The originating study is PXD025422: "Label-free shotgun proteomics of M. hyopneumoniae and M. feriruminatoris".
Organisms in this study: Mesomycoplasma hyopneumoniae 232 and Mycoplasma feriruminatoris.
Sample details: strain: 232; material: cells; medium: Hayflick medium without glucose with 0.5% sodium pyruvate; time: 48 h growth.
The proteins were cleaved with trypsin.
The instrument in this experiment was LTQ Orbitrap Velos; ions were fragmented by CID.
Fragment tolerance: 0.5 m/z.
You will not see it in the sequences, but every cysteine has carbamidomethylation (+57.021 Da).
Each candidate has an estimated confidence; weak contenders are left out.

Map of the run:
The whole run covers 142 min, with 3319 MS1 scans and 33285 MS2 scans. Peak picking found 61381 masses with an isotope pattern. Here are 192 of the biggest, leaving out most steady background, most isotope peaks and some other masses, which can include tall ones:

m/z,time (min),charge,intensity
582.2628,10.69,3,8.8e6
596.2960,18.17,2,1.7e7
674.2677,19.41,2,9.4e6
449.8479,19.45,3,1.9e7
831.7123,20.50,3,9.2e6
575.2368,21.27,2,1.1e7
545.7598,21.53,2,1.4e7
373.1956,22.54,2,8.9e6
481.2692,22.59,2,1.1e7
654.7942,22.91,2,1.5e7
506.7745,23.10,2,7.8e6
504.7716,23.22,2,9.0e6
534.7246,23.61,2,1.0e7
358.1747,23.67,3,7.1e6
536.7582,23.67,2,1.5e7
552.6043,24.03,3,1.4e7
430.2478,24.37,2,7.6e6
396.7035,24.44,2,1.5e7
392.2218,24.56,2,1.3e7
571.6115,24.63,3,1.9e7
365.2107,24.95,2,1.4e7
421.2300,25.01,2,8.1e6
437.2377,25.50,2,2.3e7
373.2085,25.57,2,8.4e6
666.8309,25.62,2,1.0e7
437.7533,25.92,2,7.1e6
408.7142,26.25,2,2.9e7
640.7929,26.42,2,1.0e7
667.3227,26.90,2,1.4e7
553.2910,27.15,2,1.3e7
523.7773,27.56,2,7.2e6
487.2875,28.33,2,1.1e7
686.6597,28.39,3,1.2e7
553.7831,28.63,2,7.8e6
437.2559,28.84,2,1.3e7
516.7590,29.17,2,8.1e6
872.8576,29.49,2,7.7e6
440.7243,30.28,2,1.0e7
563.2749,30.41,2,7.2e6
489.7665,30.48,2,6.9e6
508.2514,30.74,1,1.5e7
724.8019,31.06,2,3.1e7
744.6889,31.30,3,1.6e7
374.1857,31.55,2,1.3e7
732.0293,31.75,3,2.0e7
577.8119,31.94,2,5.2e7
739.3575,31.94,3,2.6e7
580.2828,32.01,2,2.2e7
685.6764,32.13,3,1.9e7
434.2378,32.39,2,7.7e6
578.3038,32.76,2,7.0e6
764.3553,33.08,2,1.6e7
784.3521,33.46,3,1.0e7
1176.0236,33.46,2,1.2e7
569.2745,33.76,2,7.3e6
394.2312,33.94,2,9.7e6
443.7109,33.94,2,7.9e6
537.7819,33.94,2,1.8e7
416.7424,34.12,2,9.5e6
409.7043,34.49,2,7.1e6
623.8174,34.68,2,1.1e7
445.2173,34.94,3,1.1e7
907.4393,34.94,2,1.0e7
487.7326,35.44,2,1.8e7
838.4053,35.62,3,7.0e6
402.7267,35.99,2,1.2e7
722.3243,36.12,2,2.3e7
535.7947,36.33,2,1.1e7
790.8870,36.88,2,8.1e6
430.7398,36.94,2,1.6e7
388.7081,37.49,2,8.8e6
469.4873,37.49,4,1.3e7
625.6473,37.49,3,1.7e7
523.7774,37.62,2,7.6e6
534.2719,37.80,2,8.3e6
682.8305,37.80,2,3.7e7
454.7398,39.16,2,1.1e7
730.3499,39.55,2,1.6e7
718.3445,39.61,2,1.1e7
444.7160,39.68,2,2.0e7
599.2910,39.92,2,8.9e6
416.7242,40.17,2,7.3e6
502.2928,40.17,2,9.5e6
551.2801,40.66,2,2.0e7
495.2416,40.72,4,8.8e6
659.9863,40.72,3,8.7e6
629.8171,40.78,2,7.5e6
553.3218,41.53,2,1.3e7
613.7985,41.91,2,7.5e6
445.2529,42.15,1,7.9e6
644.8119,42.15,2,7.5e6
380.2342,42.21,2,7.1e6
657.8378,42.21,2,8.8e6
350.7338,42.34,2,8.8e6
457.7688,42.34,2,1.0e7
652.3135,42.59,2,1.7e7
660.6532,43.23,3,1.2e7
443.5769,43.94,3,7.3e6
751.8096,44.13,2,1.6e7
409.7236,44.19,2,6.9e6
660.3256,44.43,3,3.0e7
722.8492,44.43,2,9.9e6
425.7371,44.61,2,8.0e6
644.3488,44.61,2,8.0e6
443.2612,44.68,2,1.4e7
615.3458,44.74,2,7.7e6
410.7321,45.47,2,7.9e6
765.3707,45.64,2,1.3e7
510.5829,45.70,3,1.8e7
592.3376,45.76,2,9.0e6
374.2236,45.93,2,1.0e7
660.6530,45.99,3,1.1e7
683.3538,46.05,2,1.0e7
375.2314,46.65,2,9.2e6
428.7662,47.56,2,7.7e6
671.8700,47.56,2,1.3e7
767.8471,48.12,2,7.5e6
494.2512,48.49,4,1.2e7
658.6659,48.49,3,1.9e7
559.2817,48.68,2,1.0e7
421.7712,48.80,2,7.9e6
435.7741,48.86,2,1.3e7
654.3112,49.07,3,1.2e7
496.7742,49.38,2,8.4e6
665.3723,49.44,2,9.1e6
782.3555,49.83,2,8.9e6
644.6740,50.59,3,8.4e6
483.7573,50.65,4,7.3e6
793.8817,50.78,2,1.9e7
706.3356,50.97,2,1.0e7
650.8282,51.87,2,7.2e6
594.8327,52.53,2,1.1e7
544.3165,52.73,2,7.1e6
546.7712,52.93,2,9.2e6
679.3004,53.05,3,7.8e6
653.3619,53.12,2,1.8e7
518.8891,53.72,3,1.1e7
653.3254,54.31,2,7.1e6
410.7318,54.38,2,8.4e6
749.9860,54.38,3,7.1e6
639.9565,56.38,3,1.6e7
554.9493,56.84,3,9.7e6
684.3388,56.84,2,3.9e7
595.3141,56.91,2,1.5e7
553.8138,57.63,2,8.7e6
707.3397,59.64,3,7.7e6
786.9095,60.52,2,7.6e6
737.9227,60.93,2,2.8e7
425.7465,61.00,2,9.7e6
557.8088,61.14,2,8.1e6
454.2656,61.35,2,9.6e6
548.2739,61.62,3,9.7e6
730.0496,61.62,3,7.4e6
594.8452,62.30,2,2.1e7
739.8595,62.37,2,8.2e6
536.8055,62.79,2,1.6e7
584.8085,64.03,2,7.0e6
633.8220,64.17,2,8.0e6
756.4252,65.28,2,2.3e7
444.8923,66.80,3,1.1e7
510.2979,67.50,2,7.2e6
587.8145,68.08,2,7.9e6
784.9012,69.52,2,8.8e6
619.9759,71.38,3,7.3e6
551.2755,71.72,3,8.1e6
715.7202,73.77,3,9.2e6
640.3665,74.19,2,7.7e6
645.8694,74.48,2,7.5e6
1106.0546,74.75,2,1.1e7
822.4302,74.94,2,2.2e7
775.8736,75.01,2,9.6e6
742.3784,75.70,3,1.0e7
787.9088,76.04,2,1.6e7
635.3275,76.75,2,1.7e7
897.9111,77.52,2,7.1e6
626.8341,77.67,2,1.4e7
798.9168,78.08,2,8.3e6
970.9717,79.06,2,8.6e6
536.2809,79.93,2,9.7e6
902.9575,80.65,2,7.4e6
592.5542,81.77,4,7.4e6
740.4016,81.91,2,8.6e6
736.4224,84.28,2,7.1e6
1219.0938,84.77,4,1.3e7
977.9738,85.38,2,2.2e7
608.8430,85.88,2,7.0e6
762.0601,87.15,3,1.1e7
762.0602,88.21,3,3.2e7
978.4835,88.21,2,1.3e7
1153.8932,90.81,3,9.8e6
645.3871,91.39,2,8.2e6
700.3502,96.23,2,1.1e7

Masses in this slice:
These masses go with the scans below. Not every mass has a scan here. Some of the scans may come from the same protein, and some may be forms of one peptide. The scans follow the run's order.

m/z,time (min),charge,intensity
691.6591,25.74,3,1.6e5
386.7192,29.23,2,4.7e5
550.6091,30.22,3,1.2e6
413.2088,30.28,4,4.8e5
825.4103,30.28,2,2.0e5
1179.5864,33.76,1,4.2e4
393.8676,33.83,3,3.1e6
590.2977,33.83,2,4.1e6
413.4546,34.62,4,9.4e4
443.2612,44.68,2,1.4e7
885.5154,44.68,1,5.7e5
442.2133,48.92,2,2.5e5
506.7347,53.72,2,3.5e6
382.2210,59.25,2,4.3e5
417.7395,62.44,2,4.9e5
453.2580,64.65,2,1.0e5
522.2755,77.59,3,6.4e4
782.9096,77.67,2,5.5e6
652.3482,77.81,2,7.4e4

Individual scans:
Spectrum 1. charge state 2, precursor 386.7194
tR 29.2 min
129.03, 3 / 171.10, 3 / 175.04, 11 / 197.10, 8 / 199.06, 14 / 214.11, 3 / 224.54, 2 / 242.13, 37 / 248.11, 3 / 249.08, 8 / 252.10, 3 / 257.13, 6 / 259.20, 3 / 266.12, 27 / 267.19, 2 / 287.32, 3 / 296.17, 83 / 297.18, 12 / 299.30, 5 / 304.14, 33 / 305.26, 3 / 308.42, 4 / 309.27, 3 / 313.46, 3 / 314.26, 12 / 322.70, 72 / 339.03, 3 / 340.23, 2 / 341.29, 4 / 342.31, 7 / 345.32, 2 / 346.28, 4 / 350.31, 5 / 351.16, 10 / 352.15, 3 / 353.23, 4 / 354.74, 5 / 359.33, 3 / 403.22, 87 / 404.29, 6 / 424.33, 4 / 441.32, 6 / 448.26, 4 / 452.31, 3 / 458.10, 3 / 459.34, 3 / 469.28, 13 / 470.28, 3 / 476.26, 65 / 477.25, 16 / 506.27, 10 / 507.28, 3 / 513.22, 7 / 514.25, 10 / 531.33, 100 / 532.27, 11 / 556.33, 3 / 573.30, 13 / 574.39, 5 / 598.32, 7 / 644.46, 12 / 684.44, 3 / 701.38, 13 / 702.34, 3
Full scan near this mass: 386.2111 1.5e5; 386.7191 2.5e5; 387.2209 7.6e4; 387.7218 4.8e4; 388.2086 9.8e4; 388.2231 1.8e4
Annotated peaks:
- 175.04: y(1)
- 304.14: y(2)
- 403.22: y(3)
- 531.33: y(4)
- 266.12: y(4)++
- 644.46: y(5)
- 322.70: y(5)++
- 701.38: y(6)
- 351.16: y(6)++
- 129.03: b(2)
- 242.13: b(3)
- 469.28: b(5)
- 598.32: b(6)
- 513.22: y(4)-H2O
- 514.25: y(4)-NH3
- 353.23: b(4)-NH3
- 452.31: b(5)-NH3
- 214.11: a(3)
- 441.32: a(5)
- 404.29: y(3) isotope
- 470.28: b(5) isotope
- 532.27: y(4) isotope
- 702.34: y(6) isotope
Interpretation: AGLQVER
P(correct): 0.99
Could also be: none found
Source protein: Chaperone protein DnaK (dnaK, Q49539, Mesomycoplasma hyopneumoniae)

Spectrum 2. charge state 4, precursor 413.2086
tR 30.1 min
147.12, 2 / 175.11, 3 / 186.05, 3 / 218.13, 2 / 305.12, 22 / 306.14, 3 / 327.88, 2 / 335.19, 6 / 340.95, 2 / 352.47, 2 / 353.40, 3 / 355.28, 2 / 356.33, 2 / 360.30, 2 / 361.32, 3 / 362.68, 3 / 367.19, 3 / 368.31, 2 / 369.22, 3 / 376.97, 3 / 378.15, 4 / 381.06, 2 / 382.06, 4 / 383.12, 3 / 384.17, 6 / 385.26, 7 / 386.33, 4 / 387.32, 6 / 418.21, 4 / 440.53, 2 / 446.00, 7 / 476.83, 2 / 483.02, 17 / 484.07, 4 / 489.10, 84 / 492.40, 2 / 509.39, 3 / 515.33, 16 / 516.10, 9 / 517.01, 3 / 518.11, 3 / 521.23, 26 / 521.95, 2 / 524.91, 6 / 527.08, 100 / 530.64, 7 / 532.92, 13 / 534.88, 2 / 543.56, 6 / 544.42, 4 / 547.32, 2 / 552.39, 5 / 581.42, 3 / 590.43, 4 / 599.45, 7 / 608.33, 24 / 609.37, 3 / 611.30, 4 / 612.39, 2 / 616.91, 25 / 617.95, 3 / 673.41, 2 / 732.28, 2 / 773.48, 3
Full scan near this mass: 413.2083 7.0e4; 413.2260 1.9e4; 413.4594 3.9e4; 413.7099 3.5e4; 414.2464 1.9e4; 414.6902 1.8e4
Annotated peaks:
- 147.12: y(1)
- 218.13: y(2)
- 305.12: y(3)
- 418.21: y(4)
- 547.32: y(5)
- 773.48: y(7)
- 532.92: y(9)++
- 489.10: y(12)+++
- 527.08: y(13)+++
- 186.05: b(2)
- 616.91: b(10)++
- 483.02: y(12)-H2O+++
Interpretation: ANERDYKPEEISAK
P(correct): 0.99
Could also be: none found
Source protein: Chaperone protein DnaK (dnaK, Q49539, Mesomycoplasma hyopneumoniae)

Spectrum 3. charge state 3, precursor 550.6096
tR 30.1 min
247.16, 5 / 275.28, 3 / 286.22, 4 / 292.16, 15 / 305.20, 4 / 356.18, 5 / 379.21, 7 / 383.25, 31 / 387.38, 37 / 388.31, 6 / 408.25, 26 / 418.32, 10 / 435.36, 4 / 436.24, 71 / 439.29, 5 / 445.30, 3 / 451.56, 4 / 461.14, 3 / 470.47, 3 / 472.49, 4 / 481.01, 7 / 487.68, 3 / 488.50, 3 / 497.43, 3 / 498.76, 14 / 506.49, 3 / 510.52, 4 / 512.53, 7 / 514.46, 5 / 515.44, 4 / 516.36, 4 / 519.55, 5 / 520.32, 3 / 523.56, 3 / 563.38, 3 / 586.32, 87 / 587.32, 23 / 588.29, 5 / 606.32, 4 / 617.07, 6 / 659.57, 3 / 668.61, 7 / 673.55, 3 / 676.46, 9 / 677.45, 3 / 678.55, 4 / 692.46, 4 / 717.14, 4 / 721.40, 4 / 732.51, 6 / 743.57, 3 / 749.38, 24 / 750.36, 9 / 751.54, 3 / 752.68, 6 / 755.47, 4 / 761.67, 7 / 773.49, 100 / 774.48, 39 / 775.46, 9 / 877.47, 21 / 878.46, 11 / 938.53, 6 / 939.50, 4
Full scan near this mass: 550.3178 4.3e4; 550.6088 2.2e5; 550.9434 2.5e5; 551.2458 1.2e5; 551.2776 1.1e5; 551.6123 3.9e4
The same neutral mass as scan 2, in a different charge state and at about the same time. Recurring here: that scan's y(3), y(4) and y(7).
Annotated peaks:
- 305.20: y(3)
- 418.32: y(4)
- 676.46: y(6)
- 773.49: y(7)
- 387.38: y(7)++
- 586.32: b(5)
- 749.38: b(6)
- 877.47: b(7)
- 439.29: b(7)++
- 587.32: b(5) isotope
- 677.45: y(6) isotope
- 750.36: b(6) isotope
- 774.48: y(7) isotope
- 878.46: b(7) isotope
Interpretation: ANERDYKPEEISAK
P(correct): 0.99
Could also be: none found
Source protein: Chaperone protein DnaK (dnaK, Q49539, Mesomycoplasma hyopneumoniae)

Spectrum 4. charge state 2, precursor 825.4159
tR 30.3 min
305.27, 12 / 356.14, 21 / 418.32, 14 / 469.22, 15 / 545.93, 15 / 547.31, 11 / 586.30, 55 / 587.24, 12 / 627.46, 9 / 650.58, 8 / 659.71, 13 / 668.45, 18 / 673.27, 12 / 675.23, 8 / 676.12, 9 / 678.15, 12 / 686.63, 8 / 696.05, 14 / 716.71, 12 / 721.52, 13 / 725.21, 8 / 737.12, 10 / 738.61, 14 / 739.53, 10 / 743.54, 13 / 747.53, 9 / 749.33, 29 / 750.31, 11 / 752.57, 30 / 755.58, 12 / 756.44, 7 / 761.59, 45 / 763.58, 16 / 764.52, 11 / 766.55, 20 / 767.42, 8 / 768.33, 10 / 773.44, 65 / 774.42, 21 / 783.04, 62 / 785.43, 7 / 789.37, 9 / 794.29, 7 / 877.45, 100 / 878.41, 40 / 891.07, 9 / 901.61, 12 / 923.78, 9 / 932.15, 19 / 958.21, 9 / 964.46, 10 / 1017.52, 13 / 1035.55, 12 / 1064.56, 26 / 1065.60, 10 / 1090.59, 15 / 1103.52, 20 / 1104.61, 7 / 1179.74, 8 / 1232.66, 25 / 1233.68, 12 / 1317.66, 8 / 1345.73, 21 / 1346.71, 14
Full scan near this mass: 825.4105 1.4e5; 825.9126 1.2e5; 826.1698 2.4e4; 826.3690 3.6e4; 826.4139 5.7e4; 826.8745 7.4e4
Same neutral mass as scan 3, at another charge and at about the same time. Shared peaks include scan 3's b(5), b(6), b(7), y(3), y(4) and y(7).
Annotated peaks:
- 305.27: y(3)
- 418.32: y(4)
- 547.31: y(5)
- 773.44: y(7)
- 901.61: y(8)
- 1064.56: y(9)
- 1179.74: y(10)
- 668.45: y(11)++
- 586.30: b(5)
- 749.33: b(6)
- 877.45: b(7)
- 1103.52: b(9)
- 1232.66: b(10)
- 1345.73: b(11)
- 752.57: b(13)++
- 587.24: b(5) isotope
- 750.31: b(6) isotope
- 774.42: y(7) isotope
- 878.41: b(7) isotope
- 1065.60: y(9) isotope
- 1104.61: b(9) isotope
- 1233.68: b(10) isotope
- 1346.71: b(11) isotope
Interpretation: ANERDYKPEEISAK
P(correct): 0.90
Could also be: none found
Source protein: Chaperone protein DnaK (dnaK, Q49539, Mesomycoplasma hyopneumoniae)

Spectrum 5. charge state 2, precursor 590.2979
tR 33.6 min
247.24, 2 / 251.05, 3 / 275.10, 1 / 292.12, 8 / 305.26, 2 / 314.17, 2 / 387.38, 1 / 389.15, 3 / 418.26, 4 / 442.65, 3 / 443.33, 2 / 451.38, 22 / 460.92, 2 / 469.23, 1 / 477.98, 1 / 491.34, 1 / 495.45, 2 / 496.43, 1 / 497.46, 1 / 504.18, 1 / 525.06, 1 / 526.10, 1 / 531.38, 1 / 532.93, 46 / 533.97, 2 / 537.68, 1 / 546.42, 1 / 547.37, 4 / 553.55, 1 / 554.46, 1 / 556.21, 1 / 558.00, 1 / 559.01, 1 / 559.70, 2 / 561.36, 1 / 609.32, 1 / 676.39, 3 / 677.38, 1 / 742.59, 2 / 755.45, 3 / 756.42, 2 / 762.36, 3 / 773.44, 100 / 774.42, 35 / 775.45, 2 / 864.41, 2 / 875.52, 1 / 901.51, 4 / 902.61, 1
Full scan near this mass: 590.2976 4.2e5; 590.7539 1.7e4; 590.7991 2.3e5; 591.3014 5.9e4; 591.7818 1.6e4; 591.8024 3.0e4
Compared with scan 2, this peptide measures about 470.22 Da lighter. The peaks in common include that scan's y(4), y(5), y(7) and y(9)++.
Annotated peaks:
- 418.26: y(4)
- 547.37: y(5)
- 676.39: y(6)
- 773.44: y(7)
- 901.51: y(8)
- 451.38: y(8)++
- 532.93: y(9)++
- 762.36: b(6)
- 755.45: y(7)-H2O
- 389.15: b(3)-H2O
- 251.05: a(2)
- 677.38: y(6) isotope
- 774.42: y(7) isotope
- 902.61: y(8) isotope
Interpretation: DYKPEEISAK
P(correct): 0.99
Could also be: none found
Source protein: Chaperone protein DnaK (dnaK, Q49539, Mesomycoplasma hyopneumoniae)

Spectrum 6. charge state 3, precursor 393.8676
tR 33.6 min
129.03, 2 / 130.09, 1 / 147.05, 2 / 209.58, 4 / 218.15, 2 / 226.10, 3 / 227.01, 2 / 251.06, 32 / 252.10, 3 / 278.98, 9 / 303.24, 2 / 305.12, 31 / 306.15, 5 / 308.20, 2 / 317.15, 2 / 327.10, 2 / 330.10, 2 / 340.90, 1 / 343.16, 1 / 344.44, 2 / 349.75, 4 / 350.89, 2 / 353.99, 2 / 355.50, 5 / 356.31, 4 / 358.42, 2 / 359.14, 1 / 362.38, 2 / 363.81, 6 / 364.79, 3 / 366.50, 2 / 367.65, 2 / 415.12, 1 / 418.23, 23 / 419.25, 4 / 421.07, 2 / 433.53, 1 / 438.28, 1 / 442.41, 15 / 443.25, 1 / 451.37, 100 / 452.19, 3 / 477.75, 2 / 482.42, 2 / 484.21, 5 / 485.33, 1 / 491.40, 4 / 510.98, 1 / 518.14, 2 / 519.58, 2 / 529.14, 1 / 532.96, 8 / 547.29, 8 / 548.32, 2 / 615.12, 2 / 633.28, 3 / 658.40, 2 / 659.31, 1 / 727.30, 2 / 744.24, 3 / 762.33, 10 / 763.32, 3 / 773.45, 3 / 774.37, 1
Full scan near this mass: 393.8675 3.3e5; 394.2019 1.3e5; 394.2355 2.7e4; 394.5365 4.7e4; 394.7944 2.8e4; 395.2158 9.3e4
Same neutral mass as scan 5, in a different charge state and at about the same time. The peaks in common include that scan's b(6), y(4), y(5), y(7), y(8)++ and y(9)++.
Annotated peaks:
- 147.05: y(1)
- 218.15: y(2)
- 305.12: y(3)
- 418.23: y(4)
- 209.58: y(4)++
- 547.29: y(5)
- 773.45: y(7)
- 451.37: y(8)++
- 532.96: y(9)++
- 278.98: b(2)
- 633.28: b(5)
- 762.33: b(6)
- 442.41: y(8)-H2O++
- 251.06: a(2)
- 419.25: y(4) isotope
- 548.32: y(5) isotope
- 763.32: b(6) isotope
- 774.37: y(7) isotope
Interpretation: DYKPEEISAK
P(correct): 0.99
Could also be: none found
Source protein: Chaperone protein DnaK (dnaK, Q49539, Mesomycoplasma hyopneumoniae)

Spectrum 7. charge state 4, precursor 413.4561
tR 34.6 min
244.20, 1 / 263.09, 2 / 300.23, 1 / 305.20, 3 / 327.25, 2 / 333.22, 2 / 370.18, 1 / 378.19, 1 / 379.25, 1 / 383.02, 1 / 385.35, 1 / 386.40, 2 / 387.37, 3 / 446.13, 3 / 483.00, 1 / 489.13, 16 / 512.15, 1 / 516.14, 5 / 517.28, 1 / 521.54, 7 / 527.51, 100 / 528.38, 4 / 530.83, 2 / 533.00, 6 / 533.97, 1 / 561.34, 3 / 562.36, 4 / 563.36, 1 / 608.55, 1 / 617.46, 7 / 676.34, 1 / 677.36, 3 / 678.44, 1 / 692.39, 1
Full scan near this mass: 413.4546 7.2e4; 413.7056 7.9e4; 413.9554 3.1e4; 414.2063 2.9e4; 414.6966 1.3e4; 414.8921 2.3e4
Against scan 2, the neutral mass is about 0.99 Da heavier. Shared peaks include that scan's y(3), y(9)++, y(12)+++ and y(13)+++.
Annotated peaks:
- 305.20: y(3)
- 387.37: y(7)++
- 533.00: y(9)++
- 446.13: y(11)+++
- 489.13: y(12)+++
- 527.51: y(13)+++
- 617.46: b(10)++
Interpretation: AN(+0.98)ERDYKPEEISAK
P(correct): 0.80
Could also be: none found
Source protein: Chaperone protein DnaK (dnaK, Q49539, Mesomycoplasma hyopneumoniae), if the peptide is right

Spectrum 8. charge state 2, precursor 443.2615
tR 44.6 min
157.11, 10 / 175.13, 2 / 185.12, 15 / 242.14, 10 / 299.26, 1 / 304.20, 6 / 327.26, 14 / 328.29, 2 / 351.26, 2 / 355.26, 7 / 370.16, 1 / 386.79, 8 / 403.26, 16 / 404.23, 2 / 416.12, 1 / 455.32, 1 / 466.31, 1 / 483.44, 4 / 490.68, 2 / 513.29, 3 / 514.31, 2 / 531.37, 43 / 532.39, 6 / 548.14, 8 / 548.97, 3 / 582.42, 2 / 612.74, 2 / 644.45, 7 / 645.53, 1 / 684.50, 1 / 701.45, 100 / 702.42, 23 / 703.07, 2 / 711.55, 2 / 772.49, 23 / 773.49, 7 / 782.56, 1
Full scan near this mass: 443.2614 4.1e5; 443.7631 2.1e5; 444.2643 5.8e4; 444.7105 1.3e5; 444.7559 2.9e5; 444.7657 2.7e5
Against scan 1, this peptide measures about 113.08 Da heavier. The peaks in common include that scan's y(1), y(2), y(3), y(4), y(5), y(6) and y(6)++. Shifted by that mass: that scan's b(2) to 242.14 (b(3) here), b(3) to 355.26 (b(4) here), b(5) to 582.42 (b(6) here).
Annotated peaks:
- 175.13: y(1)
- 304.20: y(2)
- 403.26: y(3)
- 531.37: y(4)
- 644.45: y(5)
- 701.45: y(6)
- 351.26: y(6)++
- 772.49: y(7)
- 386.79: y(7)++
- 185.12: b(2)
- 242.14: b(3)
- 355.26: b(4)
- 483.44: b(5)
- 582.42: b(6)
- 513.29: y(4)-H2O
- 327.26: a(4)
- 157.11: a(2) or y(1)-H2O
- 404.23: y(3) isotope
- 532.39: y(4) isotope
- 645.53: y(5) isotope
- 702.42: y(6) isotope
- 773.49: y(7) isotope
Interpretation: IAGLQVER
P(correct): 0.99
Could also be: none found
Source protein: Chaperone protein DnaK (dnaK, Q49539, Mesomycoplasma hyopneumoniae)

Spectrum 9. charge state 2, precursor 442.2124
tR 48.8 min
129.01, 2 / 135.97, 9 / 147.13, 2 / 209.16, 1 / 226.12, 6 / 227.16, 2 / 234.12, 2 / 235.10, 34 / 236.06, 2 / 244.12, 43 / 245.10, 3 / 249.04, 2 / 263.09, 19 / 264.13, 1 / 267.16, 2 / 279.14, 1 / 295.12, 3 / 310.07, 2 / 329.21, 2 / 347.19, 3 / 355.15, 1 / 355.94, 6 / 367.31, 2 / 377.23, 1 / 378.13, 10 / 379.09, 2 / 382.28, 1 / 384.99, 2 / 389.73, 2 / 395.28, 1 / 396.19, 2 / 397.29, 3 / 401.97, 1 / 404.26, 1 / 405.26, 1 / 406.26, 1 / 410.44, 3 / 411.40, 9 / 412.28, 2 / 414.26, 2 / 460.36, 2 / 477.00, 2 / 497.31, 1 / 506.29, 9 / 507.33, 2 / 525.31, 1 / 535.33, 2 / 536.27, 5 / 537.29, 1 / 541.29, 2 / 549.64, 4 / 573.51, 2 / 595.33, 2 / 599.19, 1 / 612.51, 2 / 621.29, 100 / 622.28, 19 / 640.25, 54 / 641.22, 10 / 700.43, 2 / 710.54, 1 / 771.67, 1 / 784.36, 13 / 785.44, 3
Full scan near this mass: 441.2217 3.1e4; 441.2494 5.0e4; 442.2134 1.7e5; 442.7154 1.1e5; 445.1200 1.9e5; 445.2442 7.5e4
Annotated peaks:
- 244.12: y(2)
- 506.29: y(4)
- 621.29: y(5)
- 784.36: y(6)
- 263.09: b(2)
- 378.13: b(3)
- 640.25: b(5)
- 226.12: y(2)-H2O
- 235.10: a(2)
- 135.97: imm Y
- 379.09: b(3) isotope
- 507.33: y(4) isotope
- 641.22: b(5) isotope
- 785.44: y(6) isotope
Interpretation: VYDFDPK
P(correct): 0.99
Could also be: none found
Source protein: Chaperone protein DnaK (dnaK, Q49539, Mesomycoplasma hyopneumoniae)

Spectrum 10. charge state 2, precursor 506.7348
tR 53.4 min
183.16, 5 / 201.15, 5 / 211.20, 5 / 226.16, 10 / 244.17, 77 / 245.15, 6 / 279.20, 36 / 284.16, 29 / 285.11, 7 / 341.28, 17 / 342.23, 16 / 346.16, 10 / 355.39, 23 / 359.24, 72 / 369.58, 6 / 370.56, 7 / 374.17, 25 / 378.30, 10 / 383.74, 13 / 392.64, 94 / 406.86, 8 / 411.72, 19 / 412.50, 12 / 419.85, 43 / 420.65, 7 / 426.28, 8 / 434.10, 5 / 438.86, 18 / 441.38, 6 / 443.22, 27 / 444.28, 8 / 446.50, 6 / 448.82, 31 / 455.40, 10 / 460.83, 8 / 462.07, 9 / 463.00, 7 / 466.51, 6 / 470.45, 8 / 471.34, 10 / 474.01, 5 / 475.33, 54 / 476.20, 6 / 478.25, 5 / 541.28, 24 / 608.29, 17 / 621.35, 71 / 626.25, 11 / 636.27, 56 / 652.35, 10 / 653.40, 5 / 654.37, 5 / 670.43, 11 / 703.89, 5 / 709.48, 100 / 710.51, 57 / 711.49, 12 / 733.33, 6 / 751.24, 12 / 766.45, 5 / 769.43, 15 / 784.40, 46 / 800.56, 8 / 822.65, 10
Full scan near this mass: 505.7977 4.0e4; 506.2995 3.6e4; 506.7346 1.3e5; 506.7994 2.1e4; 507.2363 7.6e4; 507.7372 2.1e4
Compared with scan 9, the neutral mass is about 129.04 Da heavier. The peaks in common include that scan's y(2), y(5) and y(6). Moved by the same mass: that scan's b(5) to 769.43 (b(6) here).
Annotated peaks:
- 244.17: y(2)
- 359.24: y(3)
- 621.35: y(5)
- 784.40: y(6)
- 392.64: y(6)++
- 654.37: b(5)
- 769.43: b(6)
- 226.16: y(2)-H2O
- 341.28: y(3)-H2O
- 766.45: y(6)-H2O
- 211.20: b(2)-H2O
- 374.17: b(3)-H2O
- 636.27: b(5)-H2O
- 201.15: a(2)
Interpretation: EVYDFDPK
P(correct): 0.60
Could also be: none found
Source protein: Chaperone protein DnaK (dnaK, Q49539, Mesomycoplasma hyopneumoniae), if the peptide is right

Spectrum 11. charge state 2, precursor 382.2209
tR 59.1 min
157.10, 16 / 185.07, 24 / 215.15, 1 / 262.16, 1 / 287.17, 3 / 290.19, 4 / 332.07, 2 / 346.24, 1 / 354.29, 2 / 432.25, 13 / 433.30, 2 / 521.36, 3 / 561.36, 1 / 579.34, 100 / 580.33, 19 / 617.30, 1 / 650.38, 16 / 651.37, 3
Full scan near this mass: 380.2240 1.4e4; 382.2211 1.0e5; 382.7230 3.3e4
Annotated peaks:
- 262.16: y(2)
- 432.25: y(4)
- 579.34: y(5)
- 290.19: y(5)++
- 650.38: y(6)
- 185.07: b(2)
- 332.07: b(3)
- 617.30: b(6)
- 561.36: y(5)-H2O
- 157.10: a(2)
- 433.30: y(4) isotope
- 580.33: y(5) isotope
- 651.37: y(6) isotope
Interpretation: LAFGLDK
P(correct): 0.99
Could also be: none found
Source protein: Chaperone protein DnaK (dnaK, Q49539, Mesomycoplasma hyopneumoniae)

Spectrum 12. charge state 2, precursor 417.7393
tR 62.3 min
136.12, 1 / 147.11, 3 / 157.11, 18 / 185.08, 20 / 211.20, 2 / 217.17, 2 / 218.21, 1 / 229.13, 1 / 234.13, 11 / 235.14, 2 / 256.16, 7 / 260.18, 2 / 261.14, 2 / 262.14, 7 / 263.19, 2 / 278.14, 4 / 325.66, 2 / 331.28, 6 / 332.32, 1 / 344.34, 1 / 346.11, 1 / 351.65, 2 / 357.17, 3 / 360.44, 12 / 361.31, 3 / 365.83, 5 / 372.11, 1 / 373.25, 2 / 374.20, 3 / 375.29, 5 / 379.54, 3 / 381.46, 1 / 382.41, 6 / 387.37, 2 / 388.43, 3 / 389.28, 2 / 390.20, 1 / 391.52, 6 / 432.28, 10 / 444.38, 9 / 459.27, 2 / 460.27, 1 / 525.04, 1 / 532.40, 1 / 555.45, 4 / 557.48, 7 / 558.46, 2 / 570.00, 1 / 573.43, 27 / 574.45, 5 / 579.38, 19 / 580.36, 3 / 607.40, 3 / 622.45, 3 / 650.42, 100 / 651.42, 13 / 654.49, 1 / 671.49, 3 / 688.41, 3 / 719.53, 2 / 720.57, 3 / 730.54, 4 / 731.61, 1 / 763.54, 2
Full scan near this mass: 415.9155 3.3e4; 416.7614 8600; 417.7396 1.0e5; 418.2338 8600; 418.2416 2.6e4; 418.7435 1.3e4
Compared with scan 11, this peptide measures about 71.04 Da heavier. Recurring here: scan 11's y(2), y(4), y(5) and y(6). Moved by the same mass, divided by the ion's charge: scan 11's b(2) to 256.16 (b(3) here), b(6) to 688.41 (b(7) here), y(5)++ to 325.66 (y(6)++ here).
Annotated peaks:
- 147.11: y(1)
- 262.14: y(2)
- 375.29: y(3)
- 432.28: y(4)
- 579.38: y(5)
- 650.42: y(6)
- 325.66: y(6)++
- 382.41: y(7)++
- 185.08: b(2)
- 256.16: b(3)
- 573.43: b(6)
- 688.41: b(7)
- 357.17: y(3)-H2O
- 555.45: b(6)-H2O
- 157.11: a(2)
- 574.45: b(6) isotope
- 580.36: y(5) isotope
- 651.42: y(6) isotope
Interpretation: ALAFGLDK
P(correct): 0.99
Could also be: none found
Source protein: Chaperone protein DnaK (dnaK, Q49539, Mesomycoplasma hyopneumoniae)

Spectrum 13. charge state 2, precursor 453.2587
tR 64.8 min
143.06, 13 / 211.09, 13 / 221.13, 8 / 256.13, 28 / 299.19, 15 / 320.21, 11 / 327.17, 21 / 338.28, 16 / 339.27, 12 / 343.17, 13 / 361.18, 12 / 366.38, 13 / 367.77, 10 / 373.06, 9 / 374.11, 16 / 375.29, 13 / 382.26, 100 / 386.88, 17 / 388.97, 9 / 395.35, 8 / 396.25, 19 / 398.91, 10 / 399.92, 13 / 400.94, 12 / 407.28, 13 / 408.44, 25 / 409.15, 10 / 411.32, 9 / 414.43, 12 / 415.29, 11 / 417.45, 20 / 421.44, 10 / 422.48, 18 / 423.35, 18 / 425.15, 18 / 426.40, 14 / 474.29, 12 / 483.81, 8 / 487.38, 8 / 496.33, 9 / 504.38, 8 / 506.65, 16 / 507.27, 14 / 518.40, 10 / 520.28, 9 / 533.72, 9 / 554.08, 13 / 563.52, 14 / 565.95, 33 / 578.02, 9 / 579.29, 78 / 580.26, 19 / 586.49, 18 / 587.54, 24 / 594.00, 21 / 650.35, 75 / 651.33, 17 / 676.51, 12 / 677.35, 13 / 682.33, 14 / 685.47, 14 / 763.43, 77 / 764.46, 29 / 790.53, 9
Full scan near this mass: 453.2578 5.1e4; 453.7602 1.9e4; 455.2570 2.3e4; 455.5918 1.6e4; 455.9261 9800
Against scan 12, the neutral mass is about 71.04 Da heavier. The peaks in common include scan 12's y(5), y(6) and y(7)++. Moved by the same mass: scan 12's b(2) to 256.13 (b(3) here), b(3) to 327.17 (b(4) here).
Annotated peaks:
- 579.29: y(5)
- 650.35: y(6)
- 763.43: y(7)
- 382.26: y(7)++
- 143.06: b(2)
- 256.13: b(3)
- 327.17: b(4)
- 474.29: b(5)
- 580.26: y(5) isotope
- 651.33: y(6) isotope
- 764.46: y(7) isotope
Interpretation: AALAFGLDK
P(correct): 0.99
Could also be: none found
Source protein: Chaperone protein DnaK (dnaK, Q49539, Mesomycoplasma hyopneumoniae)

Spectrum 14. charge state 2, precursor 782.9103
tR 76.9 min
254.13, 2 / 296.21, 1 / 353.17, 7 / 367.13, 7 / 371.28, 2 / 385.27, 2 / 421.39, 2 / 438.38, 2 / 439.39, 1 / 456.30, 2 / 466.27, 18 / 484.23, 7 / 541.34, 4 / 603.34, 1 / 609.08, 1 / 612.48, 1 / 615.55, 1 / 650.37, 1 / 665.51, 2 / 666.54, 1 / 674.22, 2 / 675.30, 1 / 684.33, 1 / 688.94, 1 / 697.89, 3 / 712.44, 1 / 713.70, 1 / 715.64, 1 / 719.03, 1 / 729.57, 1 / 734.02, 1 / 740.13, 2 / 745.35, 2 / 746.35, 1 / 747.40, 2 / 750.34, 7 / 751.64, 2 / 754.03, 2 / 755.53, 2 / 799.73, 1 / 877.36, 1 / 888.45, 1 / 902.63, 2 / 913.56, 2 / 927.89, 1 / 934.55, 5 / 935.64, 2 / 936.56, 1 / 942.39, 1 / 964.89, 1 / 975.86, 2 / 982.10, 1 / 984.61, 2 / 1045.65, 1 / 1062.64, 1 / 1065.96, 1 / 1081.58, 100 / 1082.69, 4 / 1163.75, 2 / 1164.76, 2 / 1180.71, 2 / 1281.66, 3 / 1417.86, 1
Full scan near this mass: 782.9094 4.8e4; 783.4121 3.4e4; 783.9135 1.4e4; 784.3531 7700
Annotated peaks:
- 750.34: y(6)
- 913.56: y(7)
- 1081.58: y(9)
- 541.34: y(9)++
- 1180.71: y(10)
- 1281.66: y(11)
- 697.89: y(12)++
- 747.40: y(13)++
- 385.27: b(4)
- 484.23: b(5)
- 367.13: b(4)-H2O
- 466.27: b(5)-H2O
- 934.55: a(9)
- 1082.69: y(9) isotope
Interpretation: AVITVPAYFDNAQR
P(correct): 0.80
Could also be: none found
Source protein: Chaperone protein DnaK (dnaK, Q49539, Mesomycoplasma hyopneumoniae), if the peptide is right

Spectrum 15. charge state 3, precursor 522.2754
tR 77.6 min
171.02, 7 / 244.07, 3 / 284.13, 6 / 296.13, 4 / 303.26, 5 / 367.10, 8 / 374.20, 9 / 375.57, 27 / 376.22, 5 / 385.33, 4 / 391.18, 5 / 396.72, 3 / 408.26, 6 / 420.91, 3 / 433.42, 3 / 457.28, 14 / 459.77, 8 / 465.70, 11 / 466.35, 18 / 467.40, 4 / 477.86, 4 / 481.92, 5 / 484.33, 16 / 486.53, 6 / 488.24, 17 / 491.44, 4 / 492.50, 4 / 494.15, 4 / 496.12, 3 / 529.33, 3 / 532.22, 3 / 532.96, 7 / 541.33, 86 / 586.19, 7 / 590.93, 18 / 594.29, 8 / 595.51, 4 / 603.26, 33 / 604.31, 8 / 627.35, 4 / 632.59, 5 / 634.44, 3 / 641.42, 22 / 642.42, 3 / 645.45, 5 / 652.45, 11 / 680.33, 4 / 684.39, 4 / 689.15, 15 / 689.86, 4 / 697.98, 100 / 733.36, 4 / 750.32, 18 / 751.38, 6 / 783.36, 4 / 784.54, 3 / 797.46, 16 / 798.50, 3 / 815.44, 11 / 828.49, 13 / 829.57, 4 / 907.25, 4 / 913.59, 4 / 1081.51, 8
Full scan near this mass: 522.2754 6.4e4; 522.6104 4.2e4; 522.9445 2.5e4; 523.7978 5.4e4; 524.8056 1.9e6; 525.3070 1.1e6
Annotated peaks:
- 303.26: y(2)
- 374.20: y(3)
- 488.24: y(4)
- 603.26: y(5)
- 750.32: y(6)
- 375.57: y(6)++
- 457.28: y(7)++
- 1081.51: y(9)
- 541.33: y(9)++
- 590.93: y(10)++
- 641.42: y(11)++
- 697.98: y(12)++
- 171.02: b(2)
- 284.13: b(3)
- 385.33: b(4)
- 484.33: b(5)
- 652.45: b(7)
- 815.44: b(8)
- 408.26: b(8)++
- 481.92: b(9)++
- 733.36: y(6)-NH3
- 466.35: b(5)-H2O
- 797.46: b(8)-H2O
- 467.40: b(5)-H2O isotope
- 604.31: y(5) isotope
- 751.38: y(6) isotope
- 798.50: b(8)-H2O isotope
Interpretation: AVITVPAYFDNAQR
P(correct): 0.98
Could also be: none found
Source protein: Chaperone protein DnaK (dnaK, Q49539, Mesomycoplasma hyopneumoniae)

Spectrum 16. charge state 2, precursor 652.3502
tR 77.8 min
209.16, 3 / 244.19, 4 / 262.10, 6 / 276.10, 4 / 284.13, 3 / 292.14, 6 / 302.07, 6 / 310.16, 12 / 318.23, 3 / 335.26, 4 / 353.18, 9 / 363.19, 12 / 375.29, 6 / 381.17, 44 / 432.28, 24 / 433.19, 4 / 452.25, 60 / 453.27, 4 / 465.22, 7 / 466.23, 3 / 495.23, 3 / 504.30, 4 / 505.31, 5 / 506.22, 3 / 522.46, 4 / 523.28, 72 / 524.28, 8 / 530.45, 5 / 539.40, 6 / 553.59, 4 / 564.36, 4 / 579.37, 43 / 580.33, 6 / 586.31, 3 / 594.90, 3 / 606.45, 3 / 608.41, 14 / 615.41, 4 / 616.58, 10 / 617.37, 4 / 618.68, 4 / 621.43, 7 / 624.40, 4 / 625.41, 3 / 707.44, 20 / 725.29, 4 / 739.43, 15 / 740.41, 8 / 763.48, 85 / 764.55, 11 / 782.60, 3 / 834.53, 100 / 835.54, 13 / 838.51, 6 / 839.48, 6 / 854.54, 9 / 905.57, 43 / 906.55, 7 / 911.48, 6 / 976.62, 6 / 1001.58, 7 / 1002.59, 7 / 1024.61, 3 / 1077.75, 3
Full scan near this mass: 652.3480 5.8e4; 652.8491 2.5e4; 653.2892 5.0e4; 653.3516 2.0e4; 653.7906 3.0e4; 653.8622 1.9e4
Relative to scan 12, this peptide measures about 469.22 Da heavier. Recurring here: scan 12's y(2), y(3), y(4) and y(5).
Annotated peaks:
- 262.10: y(2)
- 375.29: y(3)
- 432.28: y(4)
- 579.37: y(5)
- 763.48: y(7)
- 834.53: y(8)
- 905.57: y(9)
- 976.62: y(10)
- 1077.75: y(11)
- 539.40: y(11)++
- 244.19: y(2)-H2O
- 209.16: b(2)-H2O
- 310.16: b(3)-H2O
- 381.17: b(4)-H2O
- 452.25: b(5)-H2O
- 523.28: b(6)-H2O
- 707.44: b(8)-H2O
- 854.54: b(9)-H2O
- 911.48: b(10)-H2O
- 1024.61: b(11)-H2O
- 433.19: y(4) isotope
- 524.28: b(6)-H2O isotope
- 580.33: y(5) isotope
- 764.55: y(7) isotope
- 835.54: y(8) isotope
- 906.55: y(9) isotope
Interpretation: EPTAAALAFGLDK
P(correct): 0.99
Could also be: none found
Source protein: Chaperone protein DnaK (dnaK, Q49539, Mesomycoplasma hyopneumoniae)

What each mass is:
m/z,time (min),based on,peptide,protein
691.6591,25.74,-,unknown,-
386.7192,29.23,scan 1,AGLQVER,dnaK
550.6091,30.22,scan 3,ANERDYKPEEISAK,dnaK
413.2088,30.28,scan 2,ANERDYKPEEISAK,dnaK
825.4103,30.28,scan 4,ANERDYKPEEISAK,dnaK
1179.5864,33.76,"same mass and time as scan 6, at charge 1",DYKPEEISAK,dnaK
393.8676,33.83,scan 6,DYKPEEISAK,dnaK
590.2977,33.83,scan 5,DYKPEEISAK,dnaK
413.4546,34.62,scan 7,AN(+0.98)ERDYKPEEISAK (uncertain),"dnaK, if the peptide is right"
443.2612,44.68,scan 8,IAGLQVER,dnaK
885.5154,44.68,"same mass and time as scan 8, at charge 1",IAGLQVER,dnaK
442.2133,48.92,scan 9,VYDFDPK,dnaK
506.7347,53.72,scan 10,EVYDFDPK (uncertain),"dnaK, if the peptide is right"
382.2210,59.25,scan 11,LAFGLDK,dnaK
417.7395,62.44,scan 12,ALAFGLDK,dnaK
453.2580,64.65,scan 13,AALAFGLDK,dnaK
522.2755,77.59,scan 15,AVITVPAYFDNAQR,dnaK
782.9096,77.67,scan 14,AVITVPAYFDNAQR (uncertain),"dnaK, if the peptide is right"
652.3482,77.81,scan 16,EPTAAALAFGLDK,dnaK

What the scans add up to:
- Scans 1, 2, 3, 4, 5, 6, 8, 9, 11, 12, 13, 15 and 16: 10 peptides of Chaperone protein DnaK (dnaK, Q49539, Mesomycoplasma hyopneumoniae). These scans cover residues 81-94, 114-127, 136-143, 147-159 and 219-225 of its 600 residues. Scans 7, 10 and 14 may belong here too.